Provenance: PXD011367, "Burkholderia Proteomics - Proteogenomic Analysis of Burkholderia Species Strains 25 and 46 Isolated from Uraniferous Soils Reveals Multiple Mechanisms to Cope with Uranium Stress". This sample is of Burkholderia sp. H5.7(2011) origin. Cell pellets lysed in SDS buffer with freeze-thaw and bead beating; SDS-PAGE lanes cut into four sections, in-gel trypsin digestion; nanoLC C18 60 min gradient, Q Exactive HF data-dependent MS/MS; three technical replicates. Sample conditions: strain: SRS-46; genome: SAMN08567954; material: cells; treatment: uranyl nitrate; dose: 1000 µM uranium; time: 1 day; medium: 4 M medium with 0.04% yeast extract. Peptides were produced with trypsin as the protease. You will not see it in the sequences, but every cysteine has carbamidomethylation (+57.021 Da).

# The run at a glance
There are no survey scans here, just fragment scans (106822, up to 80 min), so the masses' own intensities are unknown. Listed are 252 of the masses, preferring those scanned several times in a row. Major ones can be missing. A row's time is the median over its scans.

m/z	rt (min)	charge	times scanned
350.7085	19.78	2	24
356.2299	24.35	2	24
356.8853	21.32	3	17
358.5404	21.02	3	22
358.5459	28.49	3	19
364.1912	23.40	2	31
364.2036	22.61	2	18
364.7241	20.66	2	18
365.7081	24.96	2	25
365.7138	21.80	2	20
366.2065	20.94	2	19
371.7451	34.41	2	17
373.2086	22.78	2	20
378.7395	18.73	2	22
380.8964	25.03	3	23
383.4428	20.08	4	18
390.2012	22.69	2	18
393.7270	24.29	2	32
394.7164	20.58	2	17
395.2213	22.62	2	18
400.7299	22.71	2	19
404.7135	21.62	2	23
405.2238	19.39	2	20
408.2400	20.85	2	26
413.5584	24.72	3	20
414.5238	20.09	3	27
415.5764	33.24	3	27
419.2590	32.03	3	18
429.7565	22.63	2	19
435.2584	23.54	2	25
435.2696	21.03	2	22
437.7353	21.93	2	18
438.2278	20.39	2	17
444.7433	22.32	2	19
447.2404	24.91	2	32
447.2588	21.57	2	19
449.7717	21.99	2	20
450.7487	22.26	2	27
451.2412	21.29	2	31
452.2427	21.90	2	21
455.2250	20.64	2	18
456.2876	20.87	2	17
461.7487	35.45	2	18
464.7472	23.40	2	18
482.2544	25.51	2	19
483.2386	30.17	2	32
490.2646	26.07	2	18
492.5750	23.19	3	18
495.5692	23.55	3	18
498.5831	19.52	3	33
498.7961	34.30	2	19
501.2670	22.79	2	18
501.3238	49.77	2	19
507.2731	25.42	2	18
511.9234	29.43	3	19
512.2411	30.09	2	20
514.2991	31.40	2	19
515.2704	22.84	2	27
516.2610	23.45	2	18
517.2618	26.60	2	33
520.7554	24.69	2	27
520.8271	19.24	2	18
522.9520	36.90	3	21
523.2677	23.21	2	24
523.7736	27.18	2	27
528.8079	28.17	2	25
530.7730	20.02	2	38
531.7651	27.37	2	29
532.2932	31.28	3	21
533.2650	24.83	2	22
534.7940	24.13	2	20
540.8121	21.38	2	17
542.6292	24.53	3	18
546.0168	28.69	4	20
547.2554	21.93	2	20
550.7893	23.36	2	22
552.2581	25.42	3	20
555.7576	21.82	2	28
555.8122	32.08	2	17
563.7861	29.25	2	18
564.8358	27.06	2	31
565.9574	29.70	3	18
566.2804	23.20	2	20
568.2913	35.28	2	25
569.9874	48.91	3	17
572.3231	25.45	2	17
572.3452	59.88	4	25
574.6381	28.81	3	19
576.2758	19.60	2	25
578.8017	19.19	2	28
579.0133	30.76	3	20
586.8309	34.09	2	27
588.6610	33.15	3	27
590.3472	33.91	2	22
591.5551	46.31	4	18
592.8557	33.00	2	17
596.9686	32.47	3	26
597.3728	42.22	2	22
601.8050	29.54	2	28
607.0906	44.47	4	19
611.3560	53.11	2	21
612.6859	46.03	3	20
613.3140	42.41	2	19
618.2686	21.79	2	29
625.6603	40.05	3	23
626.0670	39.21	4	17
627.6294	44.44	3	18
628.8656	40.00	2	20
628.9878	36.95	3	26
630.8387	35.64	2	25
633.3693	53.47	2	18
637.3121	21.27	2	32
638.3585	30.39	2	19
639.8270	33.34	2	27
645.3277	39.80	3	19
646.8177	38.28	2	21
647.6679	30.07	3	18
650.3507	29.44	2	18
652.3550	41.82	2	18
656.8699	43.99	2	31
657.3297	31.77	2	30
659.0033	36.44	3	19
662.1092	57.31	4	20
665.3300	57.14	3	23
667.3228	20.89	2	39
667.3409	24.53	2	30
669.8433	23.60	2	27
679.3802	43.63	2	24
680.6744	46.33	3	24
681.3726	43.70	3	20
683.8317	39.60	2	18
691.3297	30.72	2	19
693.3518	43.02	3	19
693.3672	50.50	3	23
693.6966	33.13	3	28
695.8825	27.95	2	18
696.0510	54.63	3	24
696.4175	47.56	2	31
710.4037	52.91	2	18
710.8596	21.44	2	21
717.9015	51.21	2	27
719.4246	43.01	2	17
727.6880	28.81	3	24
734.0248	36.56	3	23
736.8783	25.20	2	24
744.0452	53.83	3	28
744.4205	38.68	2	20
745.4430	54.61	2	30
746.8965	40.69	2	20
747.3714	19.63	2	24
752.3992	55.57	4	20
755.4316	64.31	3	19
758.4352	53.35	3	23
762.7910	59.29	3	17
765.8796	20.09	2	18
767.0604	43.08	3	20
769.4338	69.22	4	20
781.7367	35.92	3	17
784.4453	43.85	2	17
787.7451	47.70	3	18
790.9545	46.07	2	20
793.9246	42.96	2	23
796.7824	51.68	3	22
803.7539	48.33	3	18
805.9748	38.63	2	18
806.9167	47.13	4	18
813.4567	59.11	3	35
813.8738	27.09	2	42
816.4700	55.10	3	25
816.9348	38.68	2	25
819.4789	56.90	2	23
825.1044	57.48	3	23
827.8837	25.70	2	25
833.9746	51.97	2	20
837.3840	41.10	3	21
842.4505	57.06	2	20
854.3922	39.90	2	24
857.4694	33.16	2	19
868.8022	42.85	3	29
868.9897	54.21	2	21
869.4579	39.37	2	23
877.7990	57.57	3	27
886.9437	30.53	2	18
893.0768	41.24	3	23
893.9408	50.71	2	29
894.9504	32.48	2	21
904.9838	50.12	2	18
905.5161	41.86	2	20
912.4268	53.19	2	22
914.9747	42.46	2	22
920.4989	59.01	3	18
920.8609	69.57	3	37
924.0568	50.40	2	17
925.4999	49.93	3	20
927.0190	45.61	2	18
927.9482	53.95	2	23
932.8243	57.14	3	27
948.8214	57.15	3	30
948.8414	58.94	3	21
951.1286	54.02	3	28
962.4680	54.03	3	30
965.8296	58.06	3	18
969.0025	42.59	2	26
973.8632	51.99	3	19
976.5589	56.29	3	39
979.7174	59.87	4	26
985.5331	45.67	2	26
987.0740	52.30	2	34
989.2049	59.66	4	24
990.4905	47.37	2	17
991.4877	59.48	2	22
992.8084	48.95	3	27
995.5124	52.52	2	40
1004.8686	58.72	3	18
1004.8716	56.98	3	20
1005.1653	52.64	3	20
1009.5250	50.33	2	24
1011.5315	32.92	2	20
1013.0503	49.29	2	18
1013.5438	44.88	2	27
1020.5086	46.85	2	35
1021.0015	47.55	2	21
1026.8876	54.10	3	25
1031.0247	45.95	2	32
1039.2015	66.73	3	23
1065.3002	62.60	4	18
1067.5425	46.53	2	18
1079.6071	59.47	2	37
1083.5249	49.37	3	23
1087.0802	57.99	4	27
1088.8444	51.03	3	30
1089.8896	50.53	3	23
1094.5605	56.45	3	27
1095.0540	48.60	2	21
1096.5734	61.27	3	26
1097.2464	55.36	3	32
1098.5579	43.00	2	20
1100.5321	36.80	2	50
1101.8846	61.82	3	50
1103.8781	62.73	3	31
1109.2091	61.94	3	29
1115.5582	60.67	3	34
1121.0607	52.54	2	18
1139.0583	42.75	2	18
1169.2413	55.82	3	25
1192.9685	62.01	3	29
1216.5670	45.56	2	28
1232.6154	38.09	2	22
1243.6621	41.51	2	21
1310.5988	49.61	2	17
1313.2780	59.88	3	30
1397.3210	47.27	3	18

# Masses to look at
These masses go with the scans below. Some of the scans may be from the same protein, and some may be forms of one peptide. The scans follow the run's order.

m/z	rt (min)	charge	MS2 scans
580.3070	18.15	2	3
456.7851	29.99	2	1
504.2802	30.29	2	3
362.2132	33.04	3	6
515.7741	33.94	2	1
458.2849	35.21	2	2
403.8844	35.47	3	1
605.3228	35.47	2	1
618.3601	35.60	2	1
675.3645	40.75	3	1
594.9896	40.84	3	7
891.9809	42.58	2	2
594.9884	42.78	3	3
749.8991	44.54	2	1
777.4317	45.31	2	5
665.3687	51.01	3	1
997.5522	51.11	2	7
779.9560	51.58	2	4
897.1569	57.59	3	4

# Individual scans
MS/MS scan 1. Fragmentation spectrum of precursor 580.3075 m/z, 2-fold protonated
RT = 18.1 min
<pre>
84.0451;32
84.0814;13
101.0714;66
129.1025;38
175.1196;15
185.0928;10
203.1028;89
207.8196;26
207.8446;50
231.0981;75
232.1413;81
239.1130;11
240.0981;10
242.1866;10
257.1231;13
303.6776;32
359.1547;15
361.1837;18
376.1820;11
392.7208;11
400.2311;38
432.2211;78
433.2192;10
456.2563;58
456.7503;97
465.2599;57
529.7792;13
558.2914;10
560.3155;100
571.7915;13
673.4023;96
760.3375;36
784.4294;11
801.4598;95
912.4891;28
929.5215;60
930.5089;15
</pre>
Annotation: 175.1196: y1 | 232.1413: y2 | 361.1837: y3 | 432.2211: y4 | 560.3155: y5 | 673.4023: y6 | 801.4598: y7 | 929.5215: y8 | 465.2599: y8^2+ | 529.7792: y9^2+ | 231.0981: b2 | 359.1547: b3 | 784.4294: y7-NH3 | 392.7208: y7-NH3^2+ | 912.4891: y8-NH3 | 456.2563: y8-H2O^2+ | 456.7503: y8-NH3^2+ | 203.1028: a2 | 571.7915: p-NH3^2+ | 242.1866: internal LK | 257.1231: internal QQ | 84.0451: Imm-E-H2O | 84.0814: Imm-K-NH3 | 101.0714: Imm-Q
Candidates:
#1 TEQQLKAEGR	99%

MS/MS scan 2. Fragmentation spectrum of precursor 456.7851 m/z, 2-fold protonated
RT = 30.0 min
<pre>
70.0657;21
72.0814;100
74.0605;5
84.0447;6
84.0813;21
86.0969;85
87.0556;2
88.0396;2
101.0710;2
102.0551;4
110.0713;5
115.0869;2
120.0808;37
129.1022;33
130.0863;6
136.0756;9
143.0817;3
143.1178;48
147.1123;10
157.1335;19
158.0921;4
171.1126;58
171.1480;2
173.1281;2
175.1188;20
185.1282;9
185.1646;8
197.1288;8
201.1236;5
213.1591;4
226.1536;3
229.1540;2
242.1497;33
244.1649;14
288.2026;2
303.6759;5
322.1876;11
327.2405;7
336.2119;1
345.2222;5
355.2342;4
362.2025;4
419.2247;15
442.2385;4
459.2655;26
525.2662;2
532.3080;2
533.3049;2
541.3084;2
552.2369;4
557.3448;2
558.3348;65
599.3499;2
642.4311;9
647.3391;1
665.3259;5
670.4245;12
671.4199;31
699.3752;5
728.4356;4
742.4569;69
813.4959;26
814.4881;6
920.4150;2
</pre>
Annotation: 175.1188: y1 | 288.2026: y2 | 345.2222: y3 | 459.2655: y4 | 558.3348: y5 | 671.4199: y6 | 336.2119: y6^2+ | 742.4569: y7 | 813.4959: y8 | 171.1126: b2 | 242.1497: b3 | 355.2342: b4 | 158.0921: y1-NH3 | 442.2385: y4-NH3 | 541.3084: y5-NH3 | 143.1178: a2 | 327.2405: a4 | 115.0869: internal AA-CO | 143.0817: internal AA | 157.1335: internal AI-CO | 185.1282: internal AI | 185.1646: internal IV-CO | 213.1591: internal IV | 72.0814: Imm-V | 86.0969: Imm-L/I | 87.0556: Imm-N
Candidates:
#1 VAAIVNGIR	99%

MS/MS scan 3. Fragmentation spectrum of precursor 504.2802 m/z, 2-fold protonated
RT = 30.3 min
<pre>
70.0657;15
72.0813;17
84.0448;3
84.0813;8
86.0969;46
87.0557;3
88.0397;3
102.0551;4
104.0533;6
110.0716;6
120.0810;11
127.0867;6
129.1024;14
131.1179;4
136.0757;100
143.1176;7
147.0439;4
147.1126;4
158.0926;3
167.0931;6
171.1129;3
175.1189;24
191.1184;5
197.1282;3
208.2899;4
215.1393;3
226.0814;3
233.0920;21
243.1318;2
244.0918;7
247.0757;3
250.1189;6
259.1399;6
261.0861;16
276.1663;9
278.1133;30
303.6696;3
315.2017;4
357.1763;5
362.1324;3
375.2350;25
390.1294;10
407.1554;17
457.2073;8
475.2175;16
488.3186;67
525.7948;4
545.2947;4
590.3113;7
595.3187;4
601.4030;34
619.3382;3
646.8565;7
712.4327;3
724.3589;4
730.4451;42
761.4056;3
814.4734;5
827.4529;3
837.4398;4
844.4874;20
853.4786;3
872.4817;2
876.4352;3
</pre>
Annotation: 175.1189: y1 | 276.1663: y2 | 375.2350: y3 | 488.3186: y4 | 601.4030: y5 | 730.4451: y6 | 844.4874: y7 | 278.1133: b2 | 407.1554: b3 | 158.0926: y1-NH3 | 259.1399: y2-NH3 | 712.4327: y6-H2O | 261.0861: b2-NH3 | 390.1294: b3-NH3 | 250.1189: a2 | 215.1393: internal EI-CO | 226.0814: internal NE-H2O | 243.1318: internal EI | 244.0918: internal NE | 357.1763: internal NEI | 72.0813: Imm-V | 84.0448: Imm-E-H2O | 86.0969: Imm-L/I | 87.0557: Imm-N | 102.0551: Imm-E | 136.0757: Imm-Y
Candidates:
#1 YNEIIVTR	99%

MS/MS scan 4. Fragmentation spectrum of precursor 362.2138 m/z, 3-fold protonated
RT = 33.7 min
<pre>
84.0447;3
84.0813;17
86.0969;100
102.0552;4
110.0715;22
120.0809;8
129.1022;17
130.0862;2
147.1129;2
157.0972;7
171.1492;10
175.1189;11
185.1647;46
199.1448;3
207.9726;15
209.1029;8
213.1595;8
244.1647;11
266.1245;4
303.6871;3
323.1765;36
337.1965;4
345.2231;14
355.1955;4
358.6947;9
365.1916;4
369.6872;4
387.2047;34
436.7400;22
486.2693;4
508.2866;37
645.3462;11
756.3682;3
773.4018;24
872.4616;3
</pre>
Annotation: 175.1189: y1 | 345.2231: y3 | 508.2866: y4 | 645.3462: y5 | 323.1765: y5^2+ | 358.6947: y6^2+ | 773.4018: y7 | 387.2047: y7^2+ | 436.7400: y8^2+ | 486.2693: y9^2+ | 213.1595: b2 | 185.1647: a2 | 129.1022: internal VG-CO | 157.0972: internal VG | 171.1492: internal VV-CO | 199.1448: internal VV | 209.1029: internal AH | 266.1245: internal GAH | 365.1916: internal VGAH | 86.0969: Imm-L/I | 110.0715: Imm-H
Candidates:
#1 LVVGAHYGLR	99%

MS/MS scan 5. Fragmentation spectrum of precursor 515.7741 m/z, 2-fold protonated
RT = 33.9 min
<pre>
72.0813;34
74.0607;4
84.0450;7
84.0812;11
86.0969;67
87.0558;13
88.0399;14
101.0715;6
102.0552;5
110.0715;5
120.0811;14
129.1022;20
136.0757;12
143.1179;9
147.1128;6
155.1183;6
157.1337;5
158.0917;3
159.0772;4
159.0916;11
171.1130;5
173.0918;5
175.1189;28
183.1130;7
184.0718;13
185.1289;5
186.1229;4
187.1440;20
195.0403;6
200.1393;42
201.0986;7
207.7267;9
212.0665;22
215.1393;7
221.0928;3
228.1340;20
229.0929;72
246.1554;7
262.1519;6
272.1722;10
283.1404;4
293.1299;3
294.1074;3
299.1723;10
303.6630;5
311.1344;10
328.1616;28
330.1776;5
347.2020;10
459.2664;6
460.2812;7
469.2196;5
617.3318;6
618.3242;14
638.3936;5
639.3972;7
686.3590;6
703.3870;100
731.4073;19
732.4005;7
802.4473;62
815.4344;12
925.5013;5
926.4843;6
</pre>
Annotation: 175.1189: y1 | 246.1554: y2 | 347.2020: y3 | 460.2812: y4 | 703.3870: y6 | 802.4473: y7 | 229.0929: b2 | 328.1616: b3 | 158.0917: y1-NH3 | 330.1776: y3-NH3 | 686.3590: y6-NH3 | 212.0665: b2-NH3 | 311.1344: b3-NH3 | 87.0558: a1 | 201.0986: a2 | 143.1179: internal GI-CO | 171.1130: internal GI | 173.0918: internal TA | 187.1440: internal IT-CO | 215.1393: internal IT | 72.0813: Imm-V | 74.0607: Imm-T | 86.0969: Imm-L/I | 159.0916: Imm-W
Candidates:
#1 NNVWGITAR	99%

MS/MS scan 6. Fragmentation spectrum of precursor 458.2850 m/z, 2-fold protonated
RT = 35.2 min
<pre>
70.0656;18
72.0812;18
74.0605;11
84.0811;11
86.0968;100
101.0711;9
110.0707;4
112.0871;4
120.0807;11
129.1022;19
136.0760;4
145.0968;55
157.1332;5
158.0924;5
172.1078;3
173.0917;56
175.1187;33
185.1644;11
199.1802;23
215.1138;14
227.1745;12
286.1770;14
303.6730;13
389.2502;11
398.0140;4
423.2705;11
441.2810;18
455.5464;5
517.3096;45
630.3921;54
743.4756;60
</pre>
Annotation: 175.1187: y1 | 389.2502: y3 | 517.3096: y4 | 630.3921: y5 | 743.4756: y6 | 173.0917: b2 | 286.1770: b3 | 158.0924: y1-NH3 | 74.0605: a1 | 145.0968: a2 | 199.1802: internal LL-CO | 227.1745: internal LL | 86.0968: Imm-L/I | 101.0711: Imm-Q | 112.0871: Imm-R-NH3
Candidates:
#1 TALLQTLR	99%

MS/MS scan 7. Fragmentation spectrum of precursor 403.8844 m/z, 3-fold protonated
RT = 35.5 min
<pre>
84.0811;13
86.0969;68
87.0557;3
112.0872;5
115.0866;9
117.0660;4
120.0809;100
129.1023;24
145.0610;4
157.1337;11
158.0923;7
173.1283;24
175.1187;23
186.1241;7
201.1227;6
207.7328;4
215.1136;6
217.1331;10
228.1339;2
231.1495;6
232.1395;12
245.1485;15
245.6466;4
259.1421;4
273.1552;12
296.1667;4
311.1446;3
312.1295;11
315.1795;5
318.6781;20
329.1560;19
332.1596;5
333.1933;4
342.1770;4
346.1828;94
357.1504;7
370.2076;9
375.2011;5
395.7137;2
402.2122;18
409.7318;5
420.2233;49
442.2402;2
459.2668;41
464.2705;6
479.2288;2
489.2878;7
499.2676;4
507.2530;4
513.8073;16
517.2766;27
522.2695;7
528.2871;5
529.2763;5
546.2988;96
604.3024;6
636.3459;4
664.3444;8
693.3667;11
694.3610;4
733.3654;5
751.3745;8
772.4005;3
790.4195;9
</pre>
Annotation: 175.1187: y1 | 232.1395: y2 | 346.1828: y3 | 459.2668: y4 | 546.2988: y5 | 693.3667: y6 | 790.4195: y7 | 395.7137: y7^2+ | 145.0610: b2 | 273.1552: b3 | 420.2233: b4 | 517.2766: b5 | 259.1421: b5^2+ | 664.3444: b6 | 751.3745: b7 | 158.0923: y1-NH3 | 215.1136: y2-NH3 | 329.1560: y3-NH3 | 442.2402: y4-NH3 | 528.2871: y5-H2O | 529.2763: y5-NH3 | 402.2122: b4-H2O | 499.2676: b5-H2O | 733.3654: b7-H2O | 117.0660: a2 | 636.3459: a6 | 173.1283: internal SI-CO | 186.1241: internal GK | 201.1227: internal SI | 228.1339: internal IN | 332.1596: internal PFS | 333.1933: internal GKF | 479.2288: internal FPFS | 84.0811: Imm-K-NH3 | 86.0969: Imm-L/I | 87.0557: Imm-N | 112.0872: Imm-R-NH3 | 120.0809: Imm-F
Candidates:
#1 SGKFPFSINGR	99%

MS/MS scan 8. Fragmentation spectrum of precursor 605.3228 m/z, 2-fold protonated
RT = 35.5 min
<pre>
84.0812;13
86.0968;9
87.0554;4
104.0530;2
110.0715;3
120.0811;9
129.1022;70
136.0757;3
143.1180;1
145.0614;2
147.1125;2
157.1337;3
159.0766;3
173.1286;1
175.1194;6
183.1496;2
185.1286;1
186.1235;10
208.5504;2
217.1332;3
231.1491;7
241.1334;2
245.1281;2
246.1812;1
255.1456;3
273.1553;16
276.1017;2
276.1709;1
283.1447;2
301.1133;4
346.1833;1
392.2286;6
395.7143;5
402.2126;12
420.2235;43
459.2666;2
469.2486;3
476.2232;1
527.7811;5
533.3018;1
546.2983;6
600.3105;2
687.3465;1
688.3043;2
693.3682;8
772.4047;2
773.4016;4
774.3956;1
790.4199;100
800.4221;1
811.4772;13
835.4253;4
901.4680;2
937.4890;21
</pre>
The same neutral mass as scan 7, in a different charge state and at about the same time. Shared peaks include that scan's b4, y1, y3, y4, y5, y6, y7 and y7^2+.
Annotation: 175.1194: y1 | 346.1833: y3 | 459.2666: y4 | 546.2983: y5 | 693.3682: y6 | 790.4199: y7 | 395.7143: y7^2+ | 937.4890: y8 | 469.2486: y8^2+ | 533.3018: y9^2+ | 145.0614: b2 | 273.1553: b3 | 420.2235: b4 | 772.4047: y7-H2O | 773.4016: y7-NH3 | 255.1456: b3-H2O | 402.2126: b4-H2O | 392.2286: a4 | 186.1235: internal GK | 217.1332: internal FP-CO | 245.1281: internal FP | 276.1709: internal KF | 84.0812: Imm-K-NH3 | 86.0968: Imm-L/I | 87.0554: Imm-N | 120.0811: Imm-F
Candidates:
#1 SGKFPFSINGR	99%

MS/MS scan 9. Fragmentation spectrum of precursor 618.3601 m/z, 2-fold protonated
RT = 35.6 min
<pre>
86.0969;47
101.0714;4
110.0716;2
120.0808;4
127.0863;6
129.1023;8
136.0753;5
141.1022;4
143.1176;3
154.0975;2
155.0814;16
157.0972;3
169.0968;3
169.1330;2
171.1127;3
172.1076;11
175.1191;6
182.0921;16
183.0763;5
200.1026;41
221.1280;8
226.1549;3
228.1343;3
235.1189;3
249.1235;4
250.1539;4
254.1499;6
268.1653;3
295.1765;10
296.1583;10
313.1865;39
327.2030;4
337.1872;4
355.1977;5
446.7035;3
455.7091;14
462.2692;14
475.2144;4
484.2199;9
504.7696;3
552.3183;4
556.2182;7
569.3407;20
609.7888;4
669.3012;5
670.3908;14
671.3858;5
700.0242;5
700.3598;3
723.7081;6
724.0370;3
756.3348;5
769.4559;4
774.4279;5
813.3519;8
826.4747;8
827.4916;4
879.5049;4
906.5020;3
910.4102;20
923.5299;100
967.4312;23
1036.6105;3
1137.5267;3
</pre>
Annotation: 569.3407: y5 | 670.3908: y6 | 769.4559: y7 | 826.4747: y8 | 923.5299: y9 | 462.2692: y9^2+ | 1036.6105: y10 | 200.1026: b2 | 313.1865: b3 | 552.3183: y5-NH3 | 906.5020: y9-NH3 | 182.0921: b2-H2O | 183.0763: b2-NH3 | 295.1765: b3-H2O | 296.1583: b3-NH3 | 101.0714: a1 | 172.1076: a2 | 127.0863: internal PG-CO | 129.1023: internal GV-CO | 155.0814: internal PG | 157.0972: internal GV | 254.1499: internal PGV | 268.1653: internal IPG | 355.1977: internal PGVT | 86.0969: Imm-L/I
Candidates:
#1 QAIPGVTPPVSR[Methyl]	60%
#2 something else	40%

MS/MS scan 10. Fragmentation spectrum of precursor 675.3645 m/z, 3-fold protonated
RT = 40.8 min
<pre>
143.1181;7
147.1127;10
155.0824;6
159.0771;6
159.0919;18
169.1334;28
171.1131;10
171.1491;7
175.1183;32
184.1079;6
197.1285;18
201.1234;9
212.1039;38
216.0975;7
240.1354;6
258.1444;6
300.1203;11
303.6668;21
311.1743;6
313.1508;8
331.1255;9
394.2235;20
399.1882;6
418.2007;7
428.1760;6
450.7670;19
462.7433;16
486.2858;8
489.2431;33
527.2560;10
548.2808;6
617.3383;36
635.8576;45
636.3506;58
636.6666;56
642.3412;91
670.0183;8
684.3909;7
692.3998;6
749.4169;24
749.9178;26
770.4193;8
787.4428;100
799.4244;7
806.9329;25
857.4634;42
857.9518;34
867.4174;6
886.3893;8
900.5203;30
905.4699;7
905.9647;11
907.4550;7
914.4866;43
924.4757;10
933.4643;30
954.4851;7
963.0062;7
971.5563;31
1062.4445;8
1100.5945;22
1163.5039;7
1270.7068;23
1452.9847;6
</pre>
Annotation: 175.1183: y1 | 418.2007: y3 | 489.2431: y4 | 617.3383: y5 | 787.4428: y7 | 394.2235: y7^2+ | 900.5203: y8 | 450.7670: y8^2+ | 971.5563: y9 | 486.2858: y9^2+ | 1100.5945: y10 | 1270.7068: y12 | 635.8576: y12^2+ | 692.3998: y13^2+ | 749.4169: y14^2+ | 806.9329: y15^2+ | 857.4634: y16^2+ | 914.4866: y17^2+ | 963.0062: y18^2+ | 642.3412: y18^3+ | 197.1285: b2 | 311.1743: b3 | 527.2560: b5 | 924.4757: b9 | 770.4193: y7-NH3 | 905.4699: y17-H2O^2+ | 905.9647: y17-NH3^2+ | 954.4851: y18-NH3^2+ | 907.4550: b9-NH3 | 169.1334: a2 | 143.1181: internal LG-CO | 171.1131: internal LG | 184.1079: internal PN-CO | 212.1039: internal PN | 216.0975: internal NT | 313.1508: internal PNT | 331.1255: internal NTD | 428.1760: internal PNTD | 749.9178: y14^2+ 13C
Candidates:
#1 VPNTDNLGLEAIGLKANER	99%

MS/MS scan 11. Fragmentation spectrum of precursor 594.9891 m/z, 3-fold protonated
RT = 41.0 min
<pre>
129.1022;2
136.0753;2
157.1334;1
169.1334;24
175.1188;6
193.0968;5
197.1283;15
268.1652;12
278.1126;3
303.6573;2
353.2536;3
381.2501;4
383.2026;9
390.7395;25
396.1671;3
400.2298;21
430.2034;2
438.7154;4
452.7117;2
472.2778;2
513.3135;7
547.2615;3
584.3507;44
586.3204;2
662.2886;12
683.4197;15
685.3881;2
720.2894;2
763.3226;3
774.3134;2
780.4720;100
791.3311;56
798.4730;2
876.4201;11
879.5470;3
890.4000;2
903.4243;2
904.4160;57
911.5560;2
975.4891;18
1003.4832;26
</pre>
Annotation: 175.1188: y1 | 400.2298: y3 | 513.3135: y4 | 584.3507: y5 | 683.4197: y6 | 780.4720: y7 | 390.7395: y7^2+ | 879.5470: y8 | 547.2615: b5 | 662.2886: b6 | 791.3311: b7 | 396.1671: b7^2+ | 904.4160: b8 | 452.7117: b8^2+ | 1003.4832: b9 | 383.2026: y3-NH3 | 876.4201: a8 | 975.4891: a9 | 169.1334: internal VP-CO | 197.1283: internal VP | 268.1652: internal PVA | 381.2501: internal PVAI
Candidates:
#1 AGRFDDEIVPVAIPQR	99%

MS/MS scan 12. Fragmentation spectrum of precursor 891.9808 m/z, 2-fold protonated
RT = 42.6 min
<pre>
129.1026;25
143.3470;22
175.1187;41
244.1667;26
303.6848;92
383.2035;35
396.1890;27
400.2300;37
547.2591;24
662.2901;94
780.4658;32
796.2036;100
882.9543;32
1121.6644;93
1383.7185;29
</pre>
The same neutral mass as scan 11, at another charge, but 2 min later. Recurring here: scan 11's b5, b6, y1, y3 and y7.
Annotation: 175.1187: y1 | 400.2300: y3 | 780.4658: y7 | 1121.6644: y10 | 547.2591: b5 | 662.2901: b6 | 1383.7185: b13 | 383.2035: y3-NH3
Candidates:
#1 AGRFDDEIVPVAIPQR	90%

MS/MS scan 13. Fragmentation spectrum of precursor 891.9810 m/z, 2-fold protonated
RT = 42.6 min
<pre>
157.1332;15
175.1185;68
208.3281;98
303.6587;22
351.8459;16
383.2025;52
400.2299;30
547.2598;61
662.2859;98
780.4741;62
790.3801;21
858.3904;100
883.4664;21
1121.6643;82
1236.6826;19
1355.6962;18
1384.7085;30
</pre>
The same precursor as scan 12 and at about the same time. Shared peaks include that scan's b5, b6, y1, y3, y7 and y10.
Annotation: 175.1185: y1 | 400.2299: y3 | 780.4741: y7 | 1121.6643: y10 | 1236.6826: y11 | 547.2598: b5 | 662.2859: b6 | 383.2025: y3-NH3 | 883.4664: p-NH3^2+
Candidates:
#1 AGRFDDEIVPVAIPQR	90%

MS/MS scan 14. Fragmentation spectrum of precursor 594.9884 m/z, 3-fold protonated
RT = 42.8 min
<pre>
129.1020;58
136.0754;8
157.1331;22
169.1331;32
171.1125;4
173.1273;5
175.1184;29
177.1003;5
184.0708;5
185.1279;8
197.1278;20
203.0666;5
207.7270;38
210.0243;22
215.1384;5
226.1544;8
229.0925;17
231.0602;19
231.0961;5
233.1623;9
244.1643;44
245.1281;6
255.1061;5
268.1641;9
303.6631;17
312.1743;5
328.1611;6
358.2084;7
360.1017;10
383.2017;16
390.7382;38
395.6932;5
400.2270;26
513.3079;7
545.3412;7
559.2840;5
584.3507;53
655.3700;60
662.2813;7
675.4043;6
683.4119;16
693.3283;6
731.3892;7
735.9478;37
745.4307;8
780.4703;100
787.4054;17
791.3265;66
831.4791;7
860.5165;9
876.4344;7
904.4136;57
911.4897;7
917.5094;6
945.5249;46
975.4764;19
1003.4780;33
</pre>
Same precursor as scan 11, but 2 min later. Shared peaks include that scan's b9, y1, y3, y4, y5, y6, y7 and y7^2+.
Annotation: 175.1184: y1 | 400.2270: y3 | 513.3079: y4 | 584.3507: y5 | 683.4119: y6 | 780.4703: y7 | 390.7382: y7^2+ | 662.2813: b6 | 791.3265: b7 | 904.4136: b8 | 1003.4780: b9 | 383.2017: y3-NH3 | 975.4764: a9 | 157.1331: internal AI-CO | 169.1331: internal VP-CO | 171.1125: internal VA | 185.1279: internal AI | 197.1278: internal VP | 203.0666: internal DD-CO | 231.0602: internal DD | 268.1641: internal PVA | 360.1017: internal DDE
Candidates:
#1 AGRFDDEIVPVAIPQR	99%

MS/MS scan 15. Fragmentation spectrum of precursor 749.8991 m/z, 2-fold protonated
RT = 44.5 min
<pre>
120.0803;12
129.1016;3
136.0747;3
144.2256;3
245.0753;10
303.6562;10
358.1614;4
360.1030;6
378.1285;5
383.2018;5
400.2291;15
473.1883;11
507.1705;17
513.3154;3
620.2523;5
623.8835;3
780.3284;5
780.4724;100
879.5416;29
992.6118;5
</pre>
Relative to scan 14, the neutral mass is about 284.16 Da lighter. The peaks in common include scan 14's y3, y4 and y7. Moved by the same mass: scan 14's b6 to 378.1285 (b3 here), b7 to 507.1705 (b4 here), b8 to 620.2523 (b5 here).
Annotation: 400.2291: y3 | 513.3154: y4 | 780.4724: y7 | 879.5416: y8 | 992.6118: y9 | 378.1285: b3 | 507.1705: b4 | 620.2523: b5 | 383.2018: y3-NH3 | 245.0753: internal DE | 358.1614: internal DEI | 360.1030: internal DDE | 473.1883: internal DDEI | 120.0803: Imm-F
Candidates:
#1 FDDEIVPVAIPQR	99%

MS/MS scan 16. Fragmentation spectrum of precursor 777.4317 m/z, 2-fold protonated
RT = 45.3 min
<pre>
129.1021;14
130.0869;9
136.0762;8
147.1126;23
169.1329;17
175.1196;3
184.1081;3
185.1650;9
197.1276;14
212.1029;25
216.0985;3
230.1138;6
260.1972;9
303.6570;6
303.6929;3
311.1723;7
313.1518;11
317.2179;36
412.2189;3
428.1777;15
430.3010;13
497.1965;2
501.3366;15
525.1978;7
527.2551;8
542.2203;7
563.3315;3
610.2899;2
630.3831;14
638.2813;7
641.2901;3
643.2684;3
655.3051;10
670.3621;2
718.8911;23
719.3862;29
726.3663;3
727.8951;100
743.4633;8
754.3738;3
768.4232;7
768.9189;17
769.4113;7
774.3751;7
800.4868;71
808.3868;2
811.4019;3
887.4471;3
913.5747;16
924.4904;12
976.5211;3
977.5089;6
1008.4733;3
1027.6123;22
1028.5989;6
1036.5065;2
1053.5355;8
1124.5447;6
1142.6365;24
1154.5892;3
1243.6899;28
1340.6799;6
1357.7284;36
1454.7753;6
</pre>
Compared with scan 10, the neutral mass is about 470.22 Da lighter. Shared peaks include scan 10's b2, b3, b5 and b9. Shifted by that mass: that scan's y5 to 147.1126 (y1 here), y7 to 317.2179 (y3 here), y8 to 430.3010 (y4 here), y9 to 501.3366 (y5 here), y10 to 630.3831 (y6 here).
Annotation: 147.1126: y1 | 260.1972: y2 | 317.2179: y3 | 430.3010: y4 | 501.3366: y5 | 630.3831: y6 | 743.4633: y7 | 800.4868: y8 | 913.5747: y9 | 1027.6123: y10 | 1142.6365: y11 | 1243.6899: y12 | 1357.7284: y13 | 1454.7753: y14 | 727.8951: y14^2+ | 197.1276: b2 | 311.1723: b3 | 412.2189: b4 | 527.2551: b5 | 641.2901: b6 | 754.3738: b7 | 811.4019: b8 | 924.4904: b9 | 1053.5355: b10 | 1124.5447: b11 | 129.1021: y1-H2O | 130.0869: y1-NH3 | 670.3621: y13-H2O^2+ | 718.8911: y14-H2O^2+ | 719.3862: y14-NH3^2+ | 1036.5065: b10-NH3 | 169.1329: a2 | 768.4232: p-H2O^2+ | 768.9189: p-NH3^2+ | 184.1081: internal PN-CO | 212.1029: internal PN | 216.0985: internal NT | 313.1518: internal PNT | 428.1777: internal PNTD | 542.2203: internal PNTDN | 655.3051: internal PNTDNL
Candidates:
#1 VPNTDNLGLEAIGLK	99%

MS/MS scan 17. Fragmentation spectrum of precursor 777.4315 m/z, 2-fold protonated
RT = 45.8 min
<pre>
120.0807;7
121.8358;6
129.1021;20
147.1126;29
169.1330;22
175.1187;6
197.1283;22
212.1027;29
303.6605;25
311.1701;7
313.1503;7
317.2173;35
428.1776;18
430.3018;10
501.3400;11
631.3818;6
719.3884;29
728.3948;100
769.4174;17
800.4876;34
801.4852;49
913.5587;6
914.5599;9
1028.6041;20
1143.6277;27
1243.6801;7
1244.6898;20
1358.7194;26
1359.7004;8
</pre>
Same precursor as scan 16. Shared peaks include that scan's b2, b3, y1, y3, y4, y5, y8 and y12.
Annotation: 147.1126: y1 | 317.2173: y3 | 430.3018: y4 | 501.3400: y5 | 800.4876: y8 | 1243.6801: y12 | 197.1283: b2 | 311.1701: b3 | 129.1021: y1-H2O | 719.3884: y14-NH3^2+ | 169.1330: a2 | 313.1503: internal PNT | 428.1776: internal PNTD
Candidates:
#1 VPNTDNLGLEAIGLK	99%

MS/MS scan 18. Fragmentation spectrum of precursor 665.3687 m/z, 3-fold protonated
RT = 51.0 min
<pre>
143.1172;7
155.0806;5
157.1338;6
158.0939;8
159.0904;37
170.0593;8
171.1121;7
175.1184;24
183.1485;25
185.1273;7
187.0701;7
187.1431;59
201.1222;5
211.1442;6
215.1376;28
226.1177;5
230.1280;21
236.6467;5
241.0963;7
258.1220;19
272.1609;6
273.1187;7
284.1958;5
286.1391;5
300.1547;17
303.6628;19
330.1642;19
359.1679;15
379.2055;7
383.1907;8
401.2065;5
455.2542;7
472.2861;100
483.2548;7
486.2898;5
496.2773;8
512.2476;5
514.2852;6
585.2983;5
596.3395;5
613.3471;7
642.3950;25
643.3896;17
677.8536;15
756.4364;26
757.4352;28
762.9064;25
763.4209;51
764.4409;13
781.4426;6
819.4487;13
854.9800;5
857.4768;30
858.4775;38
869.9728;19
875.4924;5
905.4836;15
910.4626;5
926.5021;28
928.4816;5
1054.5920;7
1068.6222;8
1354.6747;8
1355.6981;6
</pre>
Annotation: 175.1184: y1 | 472.2861: y4 | 236.6467: y4^2+ | 642.3950: y6 | 756.4364: y7 | 857.4768: y8 | 215.1376: b2 | 330.1642: b3 | 401.2065: b4 | 514.2852: b5 | 613.3471: b6 | 158.0939: y1-NH3 | 455.2542: y4-NH3 | 383.1907: b4-H2O | 496.2773: b5-H2O | 187.1431: a2 | 486.2898: a5 | 226.1177: internal AGP | 273.1187: internal TNG | 284.1958: internal ALV | 286.1391: internal VAD | 300.1547: internal LDA | 483.2548: internal PITNG | 596.3395: internal PITNGI
Candidates:
#1 TLDALVADAGPITNGIPLSR	99%

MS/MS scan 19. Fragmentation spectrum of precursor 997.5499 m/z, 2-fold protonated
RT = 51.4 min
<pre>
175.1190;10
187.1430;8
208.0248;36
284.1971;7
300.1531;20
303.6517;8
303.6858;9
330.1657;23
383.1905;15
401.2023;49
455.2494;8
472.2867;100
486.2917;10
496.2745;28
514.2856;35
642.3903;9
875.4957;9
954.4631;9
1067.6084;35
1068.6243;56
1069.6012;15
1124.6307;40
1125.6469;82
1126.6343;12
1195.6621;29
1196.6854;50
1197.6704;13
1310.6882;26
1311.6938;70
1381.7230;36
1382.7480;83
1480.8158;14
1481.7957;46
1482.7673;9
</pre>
Same neutral mass as scan 18, at another charge and at about the same time. Recurring here: that scan's b3, b4, b5, y1, y4 and y6.
Annotation: 175.1190: y1 | 472.2867: y4 | 642.3903: y6 | 1067.6084: y10 | 1124.6307: y11 | 1195.6621: y12 | 1310.6882: y13 | 1381.7230: y14 | 1480.8158: y15 | 330.1657: b3 | 401.2023: b4 | 514.2856: b5 | 383.1905: b4-H2O | 496.2745: b5-H2O | 187.1430: a2 | 486.2917: a5 | 284.1971: internal ALV | 300.1531: internal LDA
Candidates:
#1 TLDALVADAGPITNGIPLSR	99%

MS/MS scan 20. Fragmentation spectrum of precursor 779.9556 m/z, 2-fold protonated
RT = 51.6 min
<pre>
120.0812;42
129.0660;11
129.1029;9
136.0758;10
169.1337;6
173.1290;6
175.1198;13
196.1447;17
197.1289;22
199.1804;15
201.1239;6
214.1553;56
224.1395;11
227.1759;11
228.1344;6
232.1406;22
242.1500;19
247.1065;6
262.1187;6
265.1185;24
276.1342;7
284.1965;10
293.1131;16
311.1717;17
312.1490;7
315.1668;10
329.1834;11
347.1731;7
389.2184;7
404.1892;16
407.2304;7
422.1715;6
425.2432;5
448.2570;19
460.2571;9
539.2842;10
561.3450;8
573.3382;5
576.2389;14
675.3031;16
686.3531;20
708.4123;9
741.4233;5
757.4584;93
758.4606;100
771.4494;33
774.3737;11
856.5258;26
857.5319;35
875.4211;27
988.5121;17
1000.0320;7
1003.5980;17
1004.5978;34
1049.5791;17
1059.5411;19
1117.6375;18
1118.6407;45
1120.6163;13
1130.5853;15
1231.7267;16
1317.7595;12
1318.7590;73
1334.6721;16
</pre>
Annotation: 175.1198: y1 | 757.4584: y7 | 856.5258: y8 | 1003.5980: y9 | 1117.6375: y10 | 1317.7595: y12 | 242.1500: b2 | 329.1834: b3 | 224.1395: b2-H2O | 311.1717: b3-H2O | 425.2432: b4-NH3 | 539.2842: b5-NH3 | 686.3531: b6-NH3 | 214.1553: a2 | 771.4494: p-NH3^2+ | 315.1668: internal SLN | 120.0812: Imm-F
Candidates:
#1 QISLNFVPTAILSR	99%
Probable co-eluting peptide: ILGFAALTVVGDGDGR/2 at m/z 780.92, with 227.1759: b2 | 232.1406: y2 | 284.1965: b3 | 404.1892: y4 | 573.3382: b6 | 576.2389: y6 | 675.3031: y7 | 774.3737: y8 | 875.4211: y9 | 988.5121: y10 | 1059.5411: y11 | 1130.5853: y12 | 1334.6721: y14

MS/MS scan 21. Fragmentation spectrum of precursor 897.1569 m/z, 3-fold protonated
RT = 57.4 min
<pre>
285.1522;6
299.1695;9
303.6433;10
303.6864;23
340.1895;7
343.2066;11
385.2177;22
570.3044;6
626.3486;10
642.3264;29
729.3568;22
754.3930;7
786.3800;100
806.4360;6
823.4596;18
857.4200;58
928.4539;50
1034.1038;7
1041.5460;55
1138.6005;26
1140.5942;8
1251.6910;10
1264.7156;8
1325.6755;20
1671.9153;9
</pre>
Annotation: 343.2066: y3 | 642.3264: y6 | 729.3568: y7 | 786.3800: y8 | 857.4200: y9 | 928.4539: y10 | 1041.5460: y11 | 1140.5942: y12 | 1325.6755: y14 | 823.4596: b8 | 1138.6005: b11 | 1251.6910: b12 | 626.3486: b12^2+ | 806.4360: b8-NH3 | 285.1522: internal GQV | 299.1695: internal LGQ
Candidates:
#1 AGVKPE[Methyl]QVSEVILGQVLAAGSGQNPAR	25%
#2 AGVK[Methyl]PEQVSEVILGQVLAAGSGQNPAR	10%
#3 something else	65%
The site of the modification is ambiguous.

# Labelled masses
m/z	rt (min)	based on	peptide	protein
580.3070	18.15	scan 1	TEQQLKAEGR	Dihydrolipoyl dehydrogenase (A0A104ITE6)
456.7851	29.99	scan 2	VAAIVNGIR	Cupin (A0A1R1JHP7)
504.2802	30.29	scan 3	YNEIIVTR	Phosphate starvation-inducible protein PhoH (A0AB73FZT3)
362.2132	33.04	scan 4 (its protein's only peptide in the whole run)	LVVGAHYGLR	sdhD (rests on one peptide)
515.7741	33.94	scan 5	NNVWGITAR	Phosphate starvation-inducible protein PhoH (A0AB73FZT3)
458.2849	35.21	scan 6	TALLQTLR	Phosphate starvation-inducible protein PhoH (A0AB73FZT3)
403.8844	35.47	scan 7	SGKFPFSINGR	Dihydrolipoyl dehydrogenase (A0A104ITE6)
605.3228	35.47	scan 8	SGKFPFSINGR	Dihydrolipoyl dehydrogenase (A0A104ITE6)
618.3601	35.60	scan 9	QAIPGVTPPVSR[Methyl] (uncertain)	Cupin (A0A1R1JHP7), if the peptide is right
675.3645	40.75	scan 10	VPNTDNLGLEAIGLKANER	Dihydrolipoyl dehydrogenase (A0A104ITE6)
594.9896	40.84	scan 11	AGRFDDEIVPVAIPQR	Acetyl-CoA C-acetyltransferase (A0AB74D1V7)
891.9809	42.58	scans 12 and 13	AGRFDDEIVPVAIPQR	Acetyl-CoA C-acetyltransferase (A0AB74D1V7)
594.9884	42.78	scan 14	AGRFDDEIVPVAIPQR	Acetyl-CoA C-acetyltransferase (A0AB74D1V7)
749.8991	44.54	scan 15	FDDEIVPVAIPQR	Acetyl-CoA C-acetyltransferase (A0AB74D1V7)
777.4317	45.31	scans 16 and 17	VPNTDNLGLEAIGLK	Dihydrolipoyl dehydrogenase (A0A104ITE6)
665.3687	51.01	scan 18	TLDALVADAGPITNGIPLSR	a variant or close relative of Phosphate starvation-inducible protein PhoH (A0AB73FZT3)
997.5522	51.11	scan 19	TLDALVADAGPITNGIPLSR	a variant or close relative of Phosphate starvation-inducible protein PhoH (A0AB73FZT3)
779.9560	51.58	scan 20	QISLNFVPTAILSR	Molybdopterin adenylyltransferase (A0A1B4PQ67)
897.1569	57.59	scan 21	AGVKPE[Methyl]QVSEVILGQVLAAGSGQNPAR (only a guess)	Acetyl-CoA C-acetyltransferase (A0AB74D1V7), if the peptide is right

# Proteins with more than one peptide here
- Scans 1, 7, 8, 10, 16 and 17: 4 peptides of Dihydrolipoyl dehydrogenase (WJ35_04590, A0A104ITE6, Burkholderia ubonensis). These scans cover residues 284-302, 373-382 and 386-396 of its 476 residues.
- Scans 3, 5, 6, 18 and 19: 4 peptides of Phosphate starvation-inducible protein PhoH (WJ53_05510, A0AB73FZT3, Burkholderia ubonensis) or of its close relatives.
- Scans 11, 12, 13, 14 and 15: 2 peptides of Acetyl-CoA C-acetyltransferase (DF015_34245, A0AB74D1V7, Burkholderia ubonensis). These scans cover residues 192-207 of its 348 residues. Scan 21 may belong here too.